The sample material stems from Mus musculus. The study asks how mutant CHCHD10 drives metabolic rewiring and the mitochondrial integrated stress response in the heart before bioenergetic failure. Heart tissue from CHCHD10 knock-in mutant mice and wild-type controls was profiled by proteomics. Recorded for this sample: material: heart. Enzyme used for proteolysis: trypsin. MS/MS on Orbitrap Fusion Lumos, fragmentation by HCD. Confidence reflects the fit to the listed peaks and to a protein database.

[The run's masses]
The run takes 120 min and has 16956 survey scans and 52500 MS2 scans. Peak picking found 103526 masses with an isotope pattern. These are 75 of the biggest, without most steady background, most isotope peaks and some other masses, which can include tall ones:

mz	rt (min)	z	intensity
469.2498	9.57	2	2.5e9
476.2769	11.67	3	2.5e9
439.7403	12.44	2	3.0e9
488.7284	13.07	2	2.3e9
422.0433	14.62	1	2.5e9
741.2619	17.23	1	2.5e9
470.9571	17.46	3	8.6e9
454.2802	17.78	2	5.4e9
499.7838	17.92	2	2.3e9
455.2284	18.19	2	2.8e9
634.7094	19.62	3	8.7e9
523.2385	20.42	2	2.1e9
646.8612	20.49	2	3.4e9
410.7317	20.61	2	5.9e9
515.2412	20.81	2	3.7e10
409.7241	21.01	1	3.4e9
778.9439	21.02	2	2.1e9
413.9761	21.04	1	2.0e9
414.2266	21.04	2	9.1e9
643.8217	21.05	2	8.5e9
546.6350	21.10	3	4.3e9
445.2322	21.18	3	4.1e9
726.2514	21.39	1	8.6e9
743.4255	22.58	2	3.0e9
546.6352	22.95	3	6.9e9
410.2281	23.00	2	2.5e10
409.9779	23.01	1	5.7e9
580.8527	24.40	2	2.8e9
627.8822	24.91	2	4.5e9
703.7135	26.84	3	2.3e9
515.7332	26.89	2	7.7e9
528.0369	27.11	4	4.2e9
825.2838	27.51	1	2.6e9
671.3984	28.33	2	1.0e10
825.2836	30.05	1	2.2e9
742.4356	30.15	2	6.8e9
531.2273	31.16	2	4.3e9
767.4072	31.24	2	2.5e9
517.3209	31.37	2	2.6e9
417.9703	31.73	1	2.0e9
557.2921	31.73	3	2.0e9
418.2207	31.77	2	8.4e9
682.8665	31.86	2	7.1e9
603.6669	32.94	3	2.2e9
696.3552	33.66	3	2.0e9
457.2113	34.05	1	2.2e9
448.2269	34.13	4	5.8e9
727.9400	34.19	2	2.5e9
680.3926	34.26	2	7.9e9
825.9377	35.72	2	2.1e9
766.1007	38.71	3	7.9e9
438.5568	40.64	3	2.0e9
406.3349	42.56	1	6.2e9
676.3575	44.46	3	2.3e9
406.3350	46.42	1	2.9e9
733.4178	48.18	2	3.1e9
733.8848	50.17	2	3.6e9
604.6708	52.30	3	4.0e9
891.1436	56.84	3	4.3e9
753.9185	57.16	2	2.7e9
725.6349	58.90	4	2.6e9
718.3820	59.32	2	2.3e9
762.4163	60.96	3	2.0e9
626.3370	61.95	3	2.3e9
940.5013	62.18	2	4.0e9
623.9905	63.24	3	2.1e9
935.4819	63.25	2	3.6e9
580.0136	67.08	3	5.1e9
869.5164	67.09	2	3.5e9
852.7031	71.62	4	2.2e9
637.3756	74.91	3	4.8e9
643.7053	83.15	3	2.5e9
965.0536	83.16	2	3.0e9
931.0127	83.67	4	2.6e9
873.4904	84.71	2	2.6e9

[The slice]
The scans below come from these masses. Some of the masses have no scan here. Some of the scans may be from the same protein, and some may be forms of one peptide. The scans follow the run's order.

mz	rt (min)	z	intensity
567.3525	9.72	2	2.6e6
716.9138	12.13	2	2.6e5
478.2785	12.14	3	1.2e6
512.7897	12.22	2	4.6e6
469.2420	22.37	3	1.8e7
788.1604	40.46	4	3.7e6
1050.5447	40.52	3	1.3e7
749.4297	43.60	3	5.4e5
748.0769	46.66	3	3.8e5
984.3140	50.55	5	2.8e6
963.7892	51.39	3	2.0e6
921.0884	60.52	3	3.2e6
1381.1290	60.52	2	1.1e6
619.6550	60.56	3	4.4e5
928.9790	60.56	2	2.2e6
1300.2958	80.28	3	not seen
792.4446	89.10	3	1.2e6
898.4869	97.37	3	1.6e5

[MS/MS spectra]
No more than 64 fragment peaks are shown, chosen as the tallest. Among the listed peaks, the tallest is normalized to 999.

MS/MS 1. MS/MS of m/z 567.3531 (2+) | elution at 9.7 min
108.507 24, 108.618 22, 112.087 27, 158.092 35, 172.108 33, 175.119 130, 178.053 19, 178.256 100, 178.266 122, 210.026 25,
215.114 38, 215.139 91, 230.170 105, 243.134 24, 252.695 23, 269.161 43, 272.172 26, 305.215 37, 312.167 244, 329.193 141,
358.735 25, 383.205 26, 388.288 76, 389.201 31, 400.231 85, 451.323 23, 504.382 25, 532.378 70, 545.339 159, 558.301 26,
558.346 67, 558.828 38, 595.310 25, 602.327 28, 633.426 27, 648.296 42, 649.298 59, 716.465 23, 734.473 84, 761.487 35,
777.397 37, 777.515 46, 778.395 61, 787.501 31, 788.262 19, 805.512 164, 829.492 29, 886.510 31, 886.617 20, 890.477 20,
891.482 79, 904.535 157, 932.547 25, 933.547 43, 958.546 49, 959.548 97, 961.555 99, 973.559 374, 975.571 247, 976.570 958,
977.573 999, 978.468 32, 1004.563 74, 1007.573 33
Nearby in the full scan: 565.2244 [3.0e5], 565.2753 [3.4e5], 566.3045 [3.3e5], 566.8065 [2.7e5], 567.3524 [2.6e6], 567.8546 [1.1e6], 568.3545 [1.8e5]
Labelled peaks: 175.12 (y1 +R), 329.19 (y3 +PG), 400.23 (y4 +A), 602.33 (y6 +TT), 532.38 (b2 +[+304.2071]-KV), 633.43 (b3 +T), 734.47 (b4 +T), 805.51 (b5 +A), 158.09 (y1-NH3), 215.11 (y2-NH3), 312.17 (y3-NH3), 383.21 (y4-NH3), 716.47 (b4-H2O), 358.74 (b4-H2O²⁺), 787.50 (b5-H2O), 504.38 (a2), 777.52 (a5), 558.35 (prec-H2O²⁺), 112.09 (imm(R-NH3)), 305.22 (cleaved tag)
Candidate: [+304.2071]-KVTTAPGR (outside chance); else K[+304.2071]VTTAPGR (outside chance)
From: High mobility group protein HMG-I/HMG-Y (Hmga1, P17095), if the peptide is right

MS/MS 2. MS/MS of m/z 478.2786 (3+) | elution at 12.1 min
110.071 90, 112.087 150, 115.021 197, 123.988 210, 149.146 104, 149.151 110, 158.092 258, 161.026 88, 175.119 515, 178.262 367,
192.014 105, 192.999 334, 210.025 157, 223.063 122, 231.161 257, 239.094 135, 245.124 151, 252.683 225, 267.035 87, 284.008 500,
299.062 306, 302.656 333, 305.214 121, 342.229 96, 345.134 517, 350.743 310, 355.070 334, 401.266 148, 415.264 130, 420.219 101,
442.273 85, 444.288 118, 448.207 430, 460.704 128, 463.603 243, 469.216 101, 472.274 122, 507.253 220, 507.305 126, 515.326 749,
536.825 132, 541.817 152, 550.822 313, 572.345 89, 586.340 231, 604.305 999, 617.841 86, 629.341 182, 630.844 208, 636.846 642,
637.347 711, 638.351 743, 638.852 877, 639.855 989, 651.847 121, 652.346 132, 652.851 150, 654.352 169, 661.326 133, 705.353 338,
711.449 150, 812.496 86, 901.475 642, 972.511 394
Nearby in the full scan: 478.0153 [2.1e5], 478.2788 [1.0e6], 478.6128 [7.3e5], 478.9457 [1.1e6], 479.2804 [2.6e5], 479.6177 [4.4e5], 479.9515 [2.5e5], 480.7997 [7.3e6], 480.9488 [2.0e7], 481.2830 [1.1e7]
Labelled peaks: 175.12 (y1 +R), 420.22 (y4 +SAS), 507.25 (y5 +S), 604.31 (y6 +P), 302.66 (y6²⁺), 705.35 (y7 +T), 901.48 (y9 +PV), 972.51 (y10 +A), 231.16 (b1²⁺ +[+304.2071]-R), 415.26 (b5²⁺), 507.31 (b7²⁺ +PS), 550.82 (b8²⁺ +S), 586.34 (b9²⁺ +A), 158.09 (y1-NH3), 245.12 (y2-NH3), 515.33 (b2-NH3), 711.45 (b4-NH3), 812.50 (b5-NH3), 541.82 (b8-H2O²⁺), 472.27 (prec-H2O³⁺), 112.09 (imm(R-NH3)), 305.21 (cleaved tag)
Candidate: [+304.2071]-RAPVTPSSASR (secure)
From: Disco interacting protein 2 homolog C (Dip2c, E9PWR4)

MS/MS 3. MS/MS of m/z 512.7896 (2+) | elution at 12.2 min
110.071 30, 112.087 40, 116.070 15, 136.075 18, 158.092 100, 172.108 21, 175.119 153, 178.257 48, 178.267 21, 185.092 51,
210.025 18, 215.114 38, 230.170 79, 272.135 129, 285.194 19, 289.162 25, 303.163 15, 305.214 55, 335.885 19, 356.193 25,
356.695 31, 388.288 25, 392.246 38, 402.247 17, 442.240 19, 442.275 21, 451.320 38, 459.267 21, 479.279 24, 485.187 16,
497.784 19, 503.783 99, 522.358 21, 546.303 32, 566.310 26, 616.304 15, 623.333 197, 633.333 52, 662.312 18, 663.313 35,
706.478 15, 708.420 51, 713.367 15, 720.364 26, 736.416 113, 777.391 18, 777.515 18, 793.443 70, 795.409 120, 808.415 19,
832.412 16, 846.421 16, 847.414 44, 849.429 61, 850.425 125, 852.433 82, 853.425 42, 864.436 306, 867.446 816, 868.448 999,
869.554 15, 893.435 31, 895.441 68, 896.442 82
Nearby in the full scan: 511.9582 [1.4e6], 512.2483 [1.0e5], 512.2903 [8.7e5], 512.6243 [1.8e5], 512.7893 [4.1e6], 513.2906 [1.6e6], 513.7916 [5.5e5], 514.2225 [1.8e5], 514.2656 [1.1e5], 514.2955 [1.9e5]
Labelled peaks: 175.12 (y1 +R), 289.16 (y3 +GG), 402.25 (y4 +L), 459.27 (y5 +G), 546.30 (y6 +S), 633.33 (y7 +S), 392.25 (b1 +[+304.2071]-S), 479.28 (b2 +S), 566.31 (b3 +S), 623.33 (b4 +G), 736.42 (b5 +L), 793.44 (b6 +G), 158.09 (y1-NH3), 215.11 (y2-NH3), 272.14 (y3-NH3), 442.24 (y5-NH3), 616.30 (y7-NH3), 708.42 (a5), 503.78 (prec-H2O²⁺), 112.09 (imm(R-NH3)), 305.21 (cleaved tag)
Candidate: [+304.2071]-SSSGLGGR (secure)
From: RNA-binding motif protein, X chromosome (Rbmx, Q9WV02)

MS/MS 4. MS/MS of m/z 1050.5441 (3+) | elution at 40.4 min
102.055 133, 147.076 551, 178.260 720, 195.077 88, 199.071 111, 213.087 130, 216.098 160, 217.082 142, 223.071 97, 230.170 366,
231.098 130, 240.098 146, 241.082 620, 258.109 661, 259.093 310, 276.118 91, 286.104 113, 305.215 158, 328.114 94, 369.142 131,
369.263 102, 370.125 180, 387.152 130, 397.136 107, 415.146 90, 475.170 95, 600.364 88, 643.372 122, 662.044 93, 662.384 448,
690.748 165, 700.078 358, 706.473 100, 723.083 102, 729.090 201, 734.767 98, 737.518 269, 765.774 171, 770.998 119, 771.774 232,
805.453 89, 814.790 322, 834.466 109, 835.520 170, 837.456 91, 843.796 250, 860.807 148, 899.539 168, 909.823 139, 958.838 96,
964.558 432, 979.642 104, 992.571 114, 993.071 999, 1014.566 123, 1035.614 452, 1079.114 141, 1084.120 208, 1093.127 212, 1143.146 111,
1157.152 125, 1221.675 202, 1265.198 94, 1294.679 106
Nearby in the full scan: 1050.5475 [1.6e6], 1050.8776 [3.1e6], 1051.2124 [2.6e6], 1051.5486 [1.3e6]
Labelled peaks: 147.08 (y1 +Q), 276.12 (y2 +E), 737.52 (b1 +[+304.2071]-K[+304.2071]), 369.26 (b1²⁺), 979.64 (b3 +LE), 706.47 (b4²⁺ +K[+304.2071]), 771.00 (b5²⁺ +E), 835.52 (b6²⁺ +E), 964.56 (b8²⁺ +EE), 993.07 (b9²⁺ +G), 1093.13 (b11²⁺ +IS), 1157.15 (b12²⁺ +Q), 1221.68 (b13²⁺ +E), 1265.20 (b14²⁺ +S), 258.11 (y2-H2O), 259.09 (y2-NH3), 387.15 (y3-H2O), 1084.12 (b11-H2O²⁺), 475.17 (internal SEEE), 102.06 (imm(E)), 305.22 (cleaved tag)
Candidate: [+304.2071]-K[+304.2071]LEK[+304.2071]EEEEGISQESSEEEQ (secure)
From: High mobility group protein HMG-I/HMG-Y (Hmga1, P17095)

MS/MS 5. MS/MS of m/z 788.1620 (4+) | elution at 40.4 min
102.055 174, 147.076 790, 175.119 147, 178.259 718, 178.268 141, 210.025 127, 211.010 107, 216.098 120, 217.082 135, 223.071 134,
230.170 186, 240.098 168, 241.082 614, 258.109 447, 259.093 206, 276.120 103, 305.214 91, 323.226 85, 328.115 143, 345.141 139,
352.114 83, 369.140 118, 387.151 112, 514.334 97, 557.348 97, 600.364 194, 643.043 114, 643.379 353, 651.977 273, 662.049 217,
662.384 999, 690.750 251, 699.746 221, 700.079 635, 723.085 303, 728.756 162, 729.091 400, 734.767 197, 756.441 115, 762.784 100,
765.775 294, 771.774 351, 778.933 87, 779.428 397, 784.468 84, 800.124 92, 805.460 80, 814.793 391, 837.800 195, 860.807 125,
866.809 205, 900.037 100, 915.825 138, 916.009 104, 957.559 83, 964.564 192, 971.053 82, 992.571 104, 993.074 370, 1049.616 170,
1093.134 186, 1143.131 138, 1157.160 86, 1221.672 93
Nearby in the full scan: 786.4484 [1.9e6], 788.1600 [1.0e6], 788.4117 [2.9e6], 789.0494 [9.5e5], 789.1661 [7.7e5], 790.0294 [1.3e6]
The same neutral mass as scan 4, at another charge and at about the same time. Recurring here: scan 4's b8²⁺, b9²⁺, b11²⁺, b12²⁺, b13²⁺, y1 and y2.
Labelled peaks: 147.08 (y1 +Q), 276.12 (y2 +E), 514.33 (b5³⁺), 557.35 (b6³⁺ +E), 900.04 (b7²⁺ +E), 600.36 (b7³⁺), 964.56 (b8²⁺ +E), 643.38 (b8³⁺), 993.07 (b9²⁺ +G), 662.38 (b9³⁺), 1049.62 (b10²⁺ +I), 700.08 (b10³⁺), 1093.13 (b11²⁺ +S), 729.09 (b11³⁺), 1157.16 (b12²⁺ +Q), 771.77 (b12³⁺), 1221.67 (b13²⁺ +E), 814.79 (b13³⁺), 915.83 (b16³⁺ +SSE), 258.11 (y2-H2O), 259.09 (y2-NH3), 387.15 (y3-H2O), 216.10 (internal SQ), 217.08 (internal ES), 345.14 (internal SQE), 102.06 (imm(E)), 305.21 (cleaved tag)
Candidate: [+304.2071]-K[+304.2071]LEK[+304.2071]EEEEGISQESSEEEQ (secure)
From: High mobility group protein HMG-I/HMG-Y (Hmga1, P17095)

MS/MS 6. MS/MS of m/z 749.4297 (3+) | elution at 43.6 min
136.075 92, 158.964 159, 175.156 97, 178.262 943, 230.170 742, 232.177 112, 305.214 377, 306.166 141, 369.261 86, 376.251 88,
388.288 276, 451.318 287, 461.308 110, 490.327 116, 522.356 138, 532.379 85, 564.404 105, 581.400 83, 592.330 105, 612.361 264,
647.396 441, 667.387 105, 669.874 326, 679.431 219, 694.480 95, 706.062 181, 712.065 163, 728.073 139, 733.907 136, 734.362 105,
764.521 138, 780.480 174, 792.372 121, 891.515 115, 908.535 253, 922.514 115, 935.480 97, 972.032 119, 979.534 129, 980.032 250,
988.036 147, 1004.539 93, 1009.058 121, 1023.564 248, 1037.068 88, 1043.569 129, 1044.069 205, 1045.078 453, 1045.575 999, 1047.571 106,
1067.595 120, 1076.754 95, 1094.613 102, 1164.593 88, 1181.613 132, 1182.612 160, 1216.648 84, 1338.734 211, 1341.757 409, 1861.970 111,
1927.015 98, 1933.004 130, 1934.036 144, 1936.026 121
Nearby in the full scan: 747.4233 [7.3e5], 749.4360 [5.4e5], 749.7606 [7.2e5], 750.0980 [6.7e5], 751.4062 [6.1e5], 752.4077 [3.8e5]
Labelled peaks: 679.43 (y3 +K[+304.2071]DI), 780.48 (y4 +T), 908.54 (y5 +Q), 1023.56 (y6 +D), 369.26 (b1²⁺ +[+304.2071]-K[+304.2071]), 490.33 (b3²⁺ +LE), 612.36 (b5²⁺ +ED), 1338.73 (b6 +D), 669.87 (b6²⁺), 733.91 (b7²⁺ +Q), 891.52 (y5-NH3), 305.21 (cleaved tag)
Candidate: [+304.2071]-K[+304.2071]LEEDDQTK[+304.2071]DI (secure)
From: YEATS domain-containing protein 4 (Yeats4, Q9CR11)

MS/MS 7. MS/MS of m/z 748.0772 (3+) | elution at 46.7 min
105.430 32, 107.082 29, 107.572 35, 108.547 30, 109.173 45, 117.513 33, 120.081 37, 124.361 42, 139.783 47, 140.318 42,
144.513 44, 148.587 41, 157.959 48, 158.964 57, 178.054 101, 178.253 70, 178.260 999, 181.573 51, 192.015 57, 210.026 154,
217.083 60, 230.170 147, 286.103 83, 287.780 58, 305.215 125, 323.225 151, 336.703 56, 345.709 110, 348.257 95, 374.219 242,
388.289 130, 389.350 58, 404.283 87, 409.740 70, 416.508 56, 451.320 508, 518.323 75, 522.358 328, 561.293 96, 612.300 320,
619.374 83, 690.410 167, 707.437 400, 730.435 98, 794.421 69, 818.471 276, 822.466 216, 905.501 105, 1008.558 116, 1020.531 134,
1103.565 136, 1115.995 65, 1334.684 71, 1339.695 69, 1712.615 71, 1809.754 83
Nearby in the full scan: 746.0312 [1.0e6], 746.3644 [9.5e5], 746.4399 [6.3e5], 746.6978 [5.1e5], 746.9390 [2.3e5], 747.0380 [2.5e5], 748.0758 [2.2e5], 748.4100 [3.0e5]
Labelled peaks: 451.32 (y1 +K[+304.2071]), 522.36 (y2 +A), 707.44 (y4 +GQ), 822.47 (y5 +N[+0.9840]), 1008.56 (y7 +SV), 404.28 (b1 +[+304.2071]-V), 518.32 (b2 +N), 619.37 (b3 +T), 690.41 (b4 +A), 818.47 (b6 +GA), 905.50 (b7 +S), 1020.53 (b8 +D), 345.71 (y4-NH3²⁺), 1103.57 (b9-H2O), 305.22 (cleaved tag)
Candidate: [+304.2071]-VNTAGASDTLSVN[+0.9840]GQAK[+304.2071] (probable)
From: Golgi resident protein GCP60 (Acbd3, Q8BMP6)

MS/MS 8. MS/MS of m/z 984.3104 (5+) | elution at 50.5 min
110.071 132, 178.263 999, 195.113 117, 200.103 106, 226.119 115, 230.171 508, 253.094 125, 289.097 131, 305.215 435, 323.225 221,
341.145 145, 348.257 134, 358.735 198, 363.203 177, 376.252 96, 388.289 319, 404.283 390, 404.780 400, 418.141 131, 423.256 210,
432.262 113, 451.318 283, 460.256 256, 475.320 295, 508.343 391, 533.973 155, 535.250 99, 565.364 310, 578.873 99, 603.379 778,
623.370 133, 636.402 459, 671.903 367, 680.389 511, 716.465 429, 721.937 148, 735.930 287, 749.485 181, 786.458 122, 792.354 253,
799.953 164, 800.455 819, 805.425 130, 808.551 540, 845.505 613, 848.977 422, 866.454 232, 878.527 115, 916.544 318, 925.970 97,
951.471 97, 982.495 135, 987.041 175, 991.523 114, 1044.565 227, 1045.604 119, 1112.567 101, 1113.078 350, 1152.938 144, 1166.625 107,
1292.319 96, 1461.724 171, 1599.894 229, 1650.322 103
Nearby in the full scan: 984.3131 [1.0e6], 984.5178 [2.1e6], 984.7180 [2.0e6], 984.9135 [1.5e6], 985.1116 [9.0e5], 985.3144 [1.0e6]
Labelled peaks: 451.32 (y1 +K[+304.2071]), 565.36 (y2 +N), 636.40 (y3 +A), 749.49 (y4 +I), 878.53 (y5 +E), 1166.63 (y7 +C[+57.0215]Q), 987.04 (y12²⁺), 1113.08 (y14²⁺ +HD), 1152.94 (y22³⁺), 404.28 (b1 +[+304.2071]-V), 475.32 (b2 +A), 603.38 (b3 +Q), 716.47 (b4 +L), 845.51 (b5 +E), 916.54 (b6 +A), 1461.72 (b10), 982.50 (b20³⁺), 418.14 (internal C[+57.0215]QE), 805.43 (internal PC[+57.0215]K[+304.2071]D), 991.52 (internal PC[+57.0215]K[+304.2071]DSV), 110.07 (imm(H)), 305.22 (cleaved tag)
Candidate: [+304.2071]-VAQLEAQC[+57.0215]QEPC[+57.0215]K[+304.2071]DSVQIHDTTGK[+304.2071]DC[+57.0215]QEIANK[+304.2071] (secure)
From: Fibrinogen gamma chain (Fgg, Q8VCM7)

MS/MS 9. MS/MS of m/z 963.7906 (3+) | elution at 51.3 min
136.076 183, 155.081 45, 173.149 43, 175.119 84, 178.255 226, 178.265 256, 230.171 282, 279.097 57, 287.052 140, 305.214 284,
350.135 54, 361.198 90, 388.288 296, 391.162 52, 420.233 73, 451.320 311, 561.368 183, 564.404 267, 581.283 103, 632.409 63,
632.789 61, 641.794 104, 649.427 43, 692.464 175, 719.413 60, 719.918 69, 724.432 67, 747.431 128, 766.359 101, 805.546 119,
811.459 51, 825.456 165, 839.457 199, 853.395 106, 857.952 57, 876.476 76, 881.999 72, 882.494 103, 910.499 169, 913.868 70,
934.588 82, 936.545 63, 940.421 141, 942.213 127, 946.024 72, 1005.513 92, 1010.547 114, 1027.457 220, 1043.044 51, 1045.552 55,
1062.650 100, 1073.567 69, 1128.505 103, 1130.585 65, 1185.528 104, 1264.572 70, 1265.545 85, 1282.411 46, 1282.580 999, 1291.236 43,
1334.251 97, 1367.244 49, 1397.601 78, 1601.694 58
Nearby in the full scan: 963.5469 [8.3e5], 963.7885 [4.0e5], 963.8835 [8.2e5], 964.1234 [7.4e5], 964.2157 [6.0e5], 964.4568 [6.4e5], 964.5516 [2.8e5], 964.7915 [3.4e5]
Labelled peaks: 175.12 (y1 +R), 361.20 (y2 +W), 581.28 (y4 +GY), 766.36 (y6 +GQ), 853.40 (y7 +S), 940.42 (y8 +S), 1027.46 (y9 +S), 1128.51 (y10 +T), 1185.53 (y11 +G), 1282.58 (y12 +P), 641.79 (y12²⁺), 1397.60 (y13 +D), 1601.69 (y15 +GF), 561.37 (b2 +K[+304.2071]Q), 724.43 (b3 +Y), 839.46 (b4 +D), 420.23 (b4²⁺), 910.50 (b5 +A), 1073.57 (b6 +Y), 1130.59 (b7 +G), 1264.57 (y12-H2O), 1265.55 (y12-NH3), 632.79 (y12-H2O²⁺), 811.46 (a4), 882.49 (a5), 155.08 (internal PG), 279.10 (internal YD), 350.14 (internal YDA), 391.16 (internal AGFD), 136.08 (imm(Y)), 305.21 (cleaved tag)
Candidate: K[+304.2071]QYDAYGSAGFDPGTSSSGQGYWR (secure)
From: DnaJ homolog subfamily A member 3, mitochondrial (Dnaja3, Q99M87)

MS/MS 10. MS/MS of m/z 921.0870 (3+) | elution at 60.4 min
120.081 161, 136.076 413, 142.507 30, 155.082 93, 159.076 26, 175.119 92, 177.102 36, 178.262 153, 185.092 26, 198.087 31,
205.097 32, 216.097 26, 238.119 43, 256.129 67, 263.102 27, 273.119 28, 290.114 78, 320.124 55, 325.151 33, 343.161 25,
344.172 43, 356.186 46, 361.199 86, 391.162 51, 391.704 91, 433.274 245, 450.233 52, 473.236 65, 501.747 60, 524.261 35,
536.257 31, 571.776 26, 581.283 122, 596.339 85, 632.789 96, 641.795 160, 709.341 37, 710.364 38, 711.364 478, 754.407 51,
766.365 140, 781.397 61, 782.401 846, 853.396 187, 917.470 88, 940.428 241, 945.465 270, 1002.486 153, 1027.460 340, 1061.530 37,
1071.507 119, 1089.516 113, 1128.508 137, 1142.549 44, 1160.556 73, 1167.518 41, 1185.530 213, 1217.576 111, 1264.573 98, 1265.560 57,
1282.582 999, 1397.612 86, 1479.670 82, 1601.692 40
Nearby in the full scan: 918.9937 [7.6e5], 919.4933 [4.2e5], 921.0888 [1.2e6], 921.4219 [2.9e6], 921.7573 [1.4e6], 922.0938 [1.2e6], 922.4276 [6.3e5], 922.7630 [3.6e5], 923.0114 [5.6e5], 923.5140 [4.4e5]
Relative to scan 9, this peptide measures about 128.11 Da lighter. Shared peaks include scan 9's y8, y9, y10, y11, y12, y12²⁺, y13 and y15. Moved by the same mass: scan 9's b5 to 782.40 (b4 here), b6 to 945.47 (b5 here), b7 to 1002.49 (b6 here).
Labelled peaks: 175.12 (y1 +R), 361.20 (y2 +W), 524.26 (y3 +Y), 581.28 (y4 +G), 709.34 (y5 +Q), 766.37 (y6 +G), 853.40 (y7 +S), 940.43 (y8 +S), 1027.46 (y9 +S), 1128.51 (y10 +T), 1185.53 (y11 +G), 1282.58 (y12 +P), 641.80 (y12²⁺), 1397.61 (y13 +D), 1601.69 (y15 +GF), 433.27 (b1 +[+304.2071]-Q), 596.34 (b2 +Y), 711.36 (b3 +D), 782.40 (b4 +A), 945.47 (b5 +Y), 1002.49 (b6 +G), 1089.52 (b7 +S), 1160.56 (b8 +A), 1217.58 (b9 +G), 1479.67 (b11 +FD), 344.17 (y2-NH3), 1167.52 (y11-H2O), 1264.57 (y12-H2O), 1265.56 (y12-NH3), 632.79 (y12-H2O²⁺), 1071.51 (b7-H2O), 1142.55 (b8-H2O), 754.41 (a4), 917.47 (a5), 1061.53 (a7), 155.08 (internal PG), 159.08 (internal SA), 177.10 (internal GF-CO), 198.09 (internal GSA-H2O), 205.10 (internal GF), 216.10 (internal GSA), 238.12 (internal PGT-H2O), 256.13 (internal PGT), 263.10 (internal FD), 273.12 (internal SGQ), 320.12 (internal GFD), 343.16 (internal PGTS), 391.16 (internal AGFD), 120.08 (imm(F)), 136.08 (imm(Y))
Candidate: [+304.2071]-QYDAYGSAGFDPGTSSSGQGYWR (secure)
From: DnaJ homolog subfamily A member 3, mitochondrial (Dnaja3, Q99M87)

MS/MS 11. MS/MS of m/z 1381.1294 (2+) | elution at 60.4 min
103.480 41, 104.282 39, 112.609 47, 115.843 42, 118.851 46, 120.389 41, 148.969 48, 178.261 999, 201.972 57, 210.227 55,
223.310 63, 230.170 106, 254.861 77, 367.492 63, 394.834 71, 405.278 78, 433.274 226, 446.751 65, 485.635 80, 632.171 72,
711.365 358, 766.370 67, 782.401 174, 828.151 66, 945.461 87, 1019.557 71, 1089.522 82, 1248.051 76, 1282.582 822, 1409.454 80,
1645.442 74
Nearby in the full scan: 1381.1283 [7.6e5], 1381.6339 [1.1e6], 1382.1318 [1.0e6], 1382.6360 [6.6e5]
Same neutral mass as scan 10, in a different charge state and at about the same time. Shared peaks include that scan's b1, b3, b4, b5, b7, y6 and y12.
Labelled peaks: 766.37 (y6), 1282.58 (y12), 433.27 (b1 +[+304.2071]-Q), 711.37 (b3 +YD), 782.40 (b4 +A), 945.46 (b5 +Y), 1089.52 (b7 +GS), 405.28 (a1)
Candidate: [+304.2071]-QYDAYGSAGFDPGTSSSGQGYWR (probable)
From: DnaJ homolog subfamily A member 3, mitochondrial (Dnaja3, Q99M87)

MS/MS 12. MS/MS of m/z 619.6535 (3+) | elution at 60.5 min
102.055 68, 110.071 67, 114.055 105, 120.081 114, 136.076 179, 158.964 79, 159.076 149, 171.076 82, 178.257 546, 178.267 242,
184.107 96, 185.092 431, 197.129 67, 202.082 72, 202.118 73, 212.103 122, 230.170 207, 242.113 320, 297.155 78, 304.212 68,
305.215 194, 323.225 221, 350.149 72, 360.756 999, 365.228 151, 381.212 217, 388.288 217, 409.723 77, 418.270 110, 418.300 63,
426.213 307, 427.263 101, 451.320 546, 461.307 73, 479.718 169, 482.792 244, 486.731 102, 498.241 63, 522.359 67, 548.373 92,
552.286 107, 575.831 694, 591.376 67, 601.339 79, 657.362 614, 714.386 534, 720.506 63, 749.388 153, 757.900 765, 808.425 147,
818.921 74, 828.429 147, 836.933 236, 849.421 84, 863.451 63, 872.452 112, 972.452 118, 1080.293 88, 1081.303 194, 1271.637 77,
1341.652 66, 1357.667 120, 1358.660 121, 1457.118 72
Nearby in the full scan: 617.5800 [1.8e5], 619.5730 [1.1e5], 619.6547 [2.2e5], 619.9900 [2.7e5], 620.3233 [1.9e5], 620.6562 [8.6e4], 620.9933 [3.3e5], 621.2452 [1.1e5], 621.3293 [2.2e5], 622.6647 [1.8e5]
Labelled peaks: 451.32 (y1 +K[+304.2071]), 304.21 (y2²⁺ +R), 720.51 (y3 +L), 360.76 (y3²⁺), 418.27 (y4²⁺ +D), 482.79 (y5²⁺ +E), 575.83 (y6²⁺ +W), 657.36 (y7²⁺ +Y), 714.39 (y8²⁺ +N), 757.90 (y9²⁺ +S), 808.43 (y10²⁺ +T), 836.93 (y11²⁺ +G), 872.45 (y12²⁺ +A), 114.06 (b1 +[+42.0106]-A), 185.09 (b2 +A), 242.11 (b3 +G), 749.39 (y9-NH3²⁺), 863.45 (y12-H2O²⁺), 159.08 (internal GT), 202.08 (internal SN), 350.15 (internal YW), 102.06 (imm(E)), 136.08 (imm(Y)), 305.22 (cleaved tag)
Candidate: [+42.0106]-AAGTSNYWEDLRK[+304.2071] (secure)
From: Golgi SNAP receptor complex member 1 (Gosr1, O88630)

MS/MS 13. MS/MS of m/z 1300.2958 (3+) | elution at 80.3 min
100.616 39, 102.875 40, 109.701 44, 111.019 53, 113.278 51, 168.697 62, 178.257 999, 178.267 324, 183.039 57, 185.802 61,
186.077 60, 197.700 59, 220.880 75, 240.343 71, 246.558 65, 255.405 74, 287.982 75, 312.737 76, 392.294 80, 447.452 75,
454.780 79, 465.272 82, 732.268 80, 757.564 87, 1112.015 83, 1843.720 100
Labelled peaks: no assignments
Candidate: unassigned

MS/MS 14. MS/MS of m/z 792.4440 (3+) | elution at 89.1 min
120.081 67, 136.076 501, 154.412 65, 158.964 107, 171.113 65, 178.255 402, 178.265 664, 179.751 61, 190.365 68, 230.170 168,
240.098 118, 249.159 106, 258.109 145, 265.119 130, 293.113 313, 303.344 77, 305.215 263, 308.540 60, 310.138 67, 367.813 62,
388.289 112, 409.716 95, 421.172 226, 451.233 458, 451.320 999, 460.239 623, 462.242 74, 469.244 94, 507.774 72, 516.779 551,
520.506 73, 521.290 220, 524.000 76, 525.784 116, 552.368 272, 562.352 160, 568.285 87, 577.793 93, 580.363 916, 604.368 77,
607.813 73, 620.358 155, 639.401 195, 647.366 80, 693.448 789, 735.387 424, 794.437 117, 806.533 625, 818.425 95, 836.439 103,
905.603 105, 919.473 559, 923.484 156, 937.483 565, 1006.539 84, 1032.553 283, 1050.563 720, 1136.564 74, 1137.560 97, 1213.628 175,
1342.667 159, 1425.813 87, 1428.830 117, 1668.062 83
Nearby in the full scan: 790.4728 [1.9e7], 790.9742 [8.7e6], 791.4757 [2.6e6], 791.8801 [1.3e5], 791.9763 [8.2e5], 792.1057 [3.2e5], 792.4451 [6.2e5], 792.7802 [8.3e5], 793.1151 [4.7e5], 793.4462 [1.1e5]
Labelled peaks: 451.32 (y1 +K[+304.2071]), 580.36 (y2 +E), 693.45 (y3 +L), 806.53 (y4 +L), 905.60 (y5 +V), 521.29 (b2 +[+304.2071]-SE), 620.36 (b3 +V), 735.39 (b4 +D), 836.44 (b5 +T), 937.48 (b6 +T), 1050.56 (b7 +L), 1213.63 (b8 +Y), 1342.67 (b9 +E), 562.35 (y2-H2O), 818.43 (b5-H2O), 919.47 (b6-H2O), 1032.55 (b7-H2O), 240.10 (internal EQ-H2O), 258.11 (internal EQ), 265.12 (internal YE-CO), 293.11 (internal YE), 421.17 (internal YEQ), 136.08 (imm(Y)), 305.22 (cleaved tag)
Candidate: [+304.2071]-SEVDTTLYEQVLLEK[+304.2071] (secure)
From: Anoctamin-10 (Ano10, Q8BH79)

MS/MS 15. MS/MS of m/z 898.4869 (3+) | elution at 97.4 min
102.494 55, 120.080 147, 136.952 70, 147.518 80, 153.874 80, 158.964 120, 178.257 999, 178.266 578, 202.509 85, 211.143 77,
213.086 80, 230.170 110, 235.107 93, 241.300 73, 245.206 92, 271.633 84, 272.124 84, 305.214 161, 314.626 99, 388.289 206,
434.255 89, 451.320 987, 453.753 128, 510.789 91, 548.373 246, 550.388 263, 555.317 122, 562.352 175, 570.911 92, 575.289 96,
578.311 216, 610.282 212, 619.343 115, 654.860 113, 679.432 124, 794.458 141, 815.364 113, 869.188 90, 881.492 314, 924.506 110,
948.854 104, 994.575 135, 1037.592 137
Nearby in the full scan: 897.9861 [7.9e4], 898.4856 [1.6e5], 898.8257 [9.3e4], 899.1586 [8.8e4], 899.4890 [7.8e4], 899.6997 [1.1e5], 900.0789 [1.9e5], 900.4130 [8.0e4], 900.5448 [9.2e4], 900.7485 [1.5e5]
Labelled peaks: 451.32 (y1 +K[+304.2071]), 550.39 (y2 +V), 679.43 (y3 +E), 794.46 (y4 +D), 881.49 (y5 +S), 994.58 (y6 +L), 562.35 (b2 +EK[+304.2071]), 924.51 (b5 +FSQ), 1037.59 (b6 +L), 619.34 (b8²⁺ +AE), 654.86 (b9²⁺ +A), 453.75 (b5-H2O²⁺), 510.79 (b6-NH3²⁺), 272.12 (internal AEA), 120.08 (imm(F)), 305.21 (cleaved tag)
Candidate: EK[+304.2071]FSQLAEAYEVLSDEVK[+304.2071] (secure)
From: DnaJ homolog subfamily A member 3, mitochondrial (Dnaja3, Q99M87)

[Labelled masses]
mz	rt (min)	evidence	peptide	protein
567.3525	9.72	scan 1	[+304.2071]-KVTTAPGR (only a guess)	Hmga1, if the peptide is right
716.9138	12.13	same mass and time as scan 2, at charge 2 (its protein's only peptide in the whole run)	[+304.2071]-RAPVTPSSASR	Dip2c (rests on one peptide)
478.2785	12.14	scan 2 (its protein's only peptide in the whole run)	[+304.2071]-RAPVTPSSASR	Dip2c (rests on one peptide)
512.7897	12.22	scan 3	[+304.2071]-SSSGLGGR	Rbmx
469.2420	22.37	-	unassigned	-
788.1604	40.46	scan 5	[+304.2071]-K[+304.2071]LEK[+304.2071]EEEEGISQESSEEEQ	Hmga1
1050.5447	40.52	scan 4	[+304.2071]-K[+304.2071]LEK[+304.2071]EEEEGISQESSEEEQ	Hmga1
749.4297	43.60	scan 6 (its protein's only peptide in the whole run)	[+304.2071]-K[+304.2071]LEEDDQTK[+304.2071]DI	Yeats4 (rests on one peptide)
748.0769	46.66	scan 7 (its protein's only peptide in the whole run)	[+304.2071]-VNTAGASDTLSVN[+0.9840]GQAK[+304.2071]	Acbd3 (rests on one peptide)
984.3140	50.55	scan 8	[+304.2071]-VAQLEAQC[+57.0215]QEPC[+57.0215]K[+304.2071]DSVQIHDTTGK[+304.2071]DC[+57.0215]QEIANK[+304.2071]	Fgg
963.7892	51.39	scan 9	K[+304.2071]QYDAYGSAGFDPGTSSSGQGYWR	Dnaja3
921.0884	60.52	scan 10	[+304.2071]-QYDAYGSAGFDPGTSSSGQGYWR	Dnaja3
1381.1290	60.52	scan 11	[+304.2071]-QYDAYGSAGFDPGTSSSGQGYWR	Dnaja3
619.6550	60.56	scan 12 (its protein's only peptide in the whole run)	[+42.0106]-AAGTSNYWEDLRK[+304.2071]	Gosr1 (rests on one peptide)
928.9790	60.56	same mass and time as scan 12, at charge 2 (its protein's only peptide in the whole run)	[+42.0106]-AAGTSNYWEDLRK[+304.2071]	Gosr1 (rests on one peptide)
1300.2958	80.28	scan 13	unassigned	-
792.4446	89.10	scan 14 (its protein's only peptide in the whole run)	[+304.2071]-SEVDTTLYEQVLLEK[+304.2071]	Ano10 (rests on one peptide)
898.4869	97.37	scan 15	EK[+304.2071]FSQLAEAYEVLSDEVK[+304.2071]	Dnaja3

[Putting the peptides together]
- Scans 9, 10, 11 and 15: 3 peptides of DnaJ homolog subfamily A member 3, mitochondrial (Dnaja3, Q99M87). These scans cover residues 133-150 and 152-175 of its 480 residues.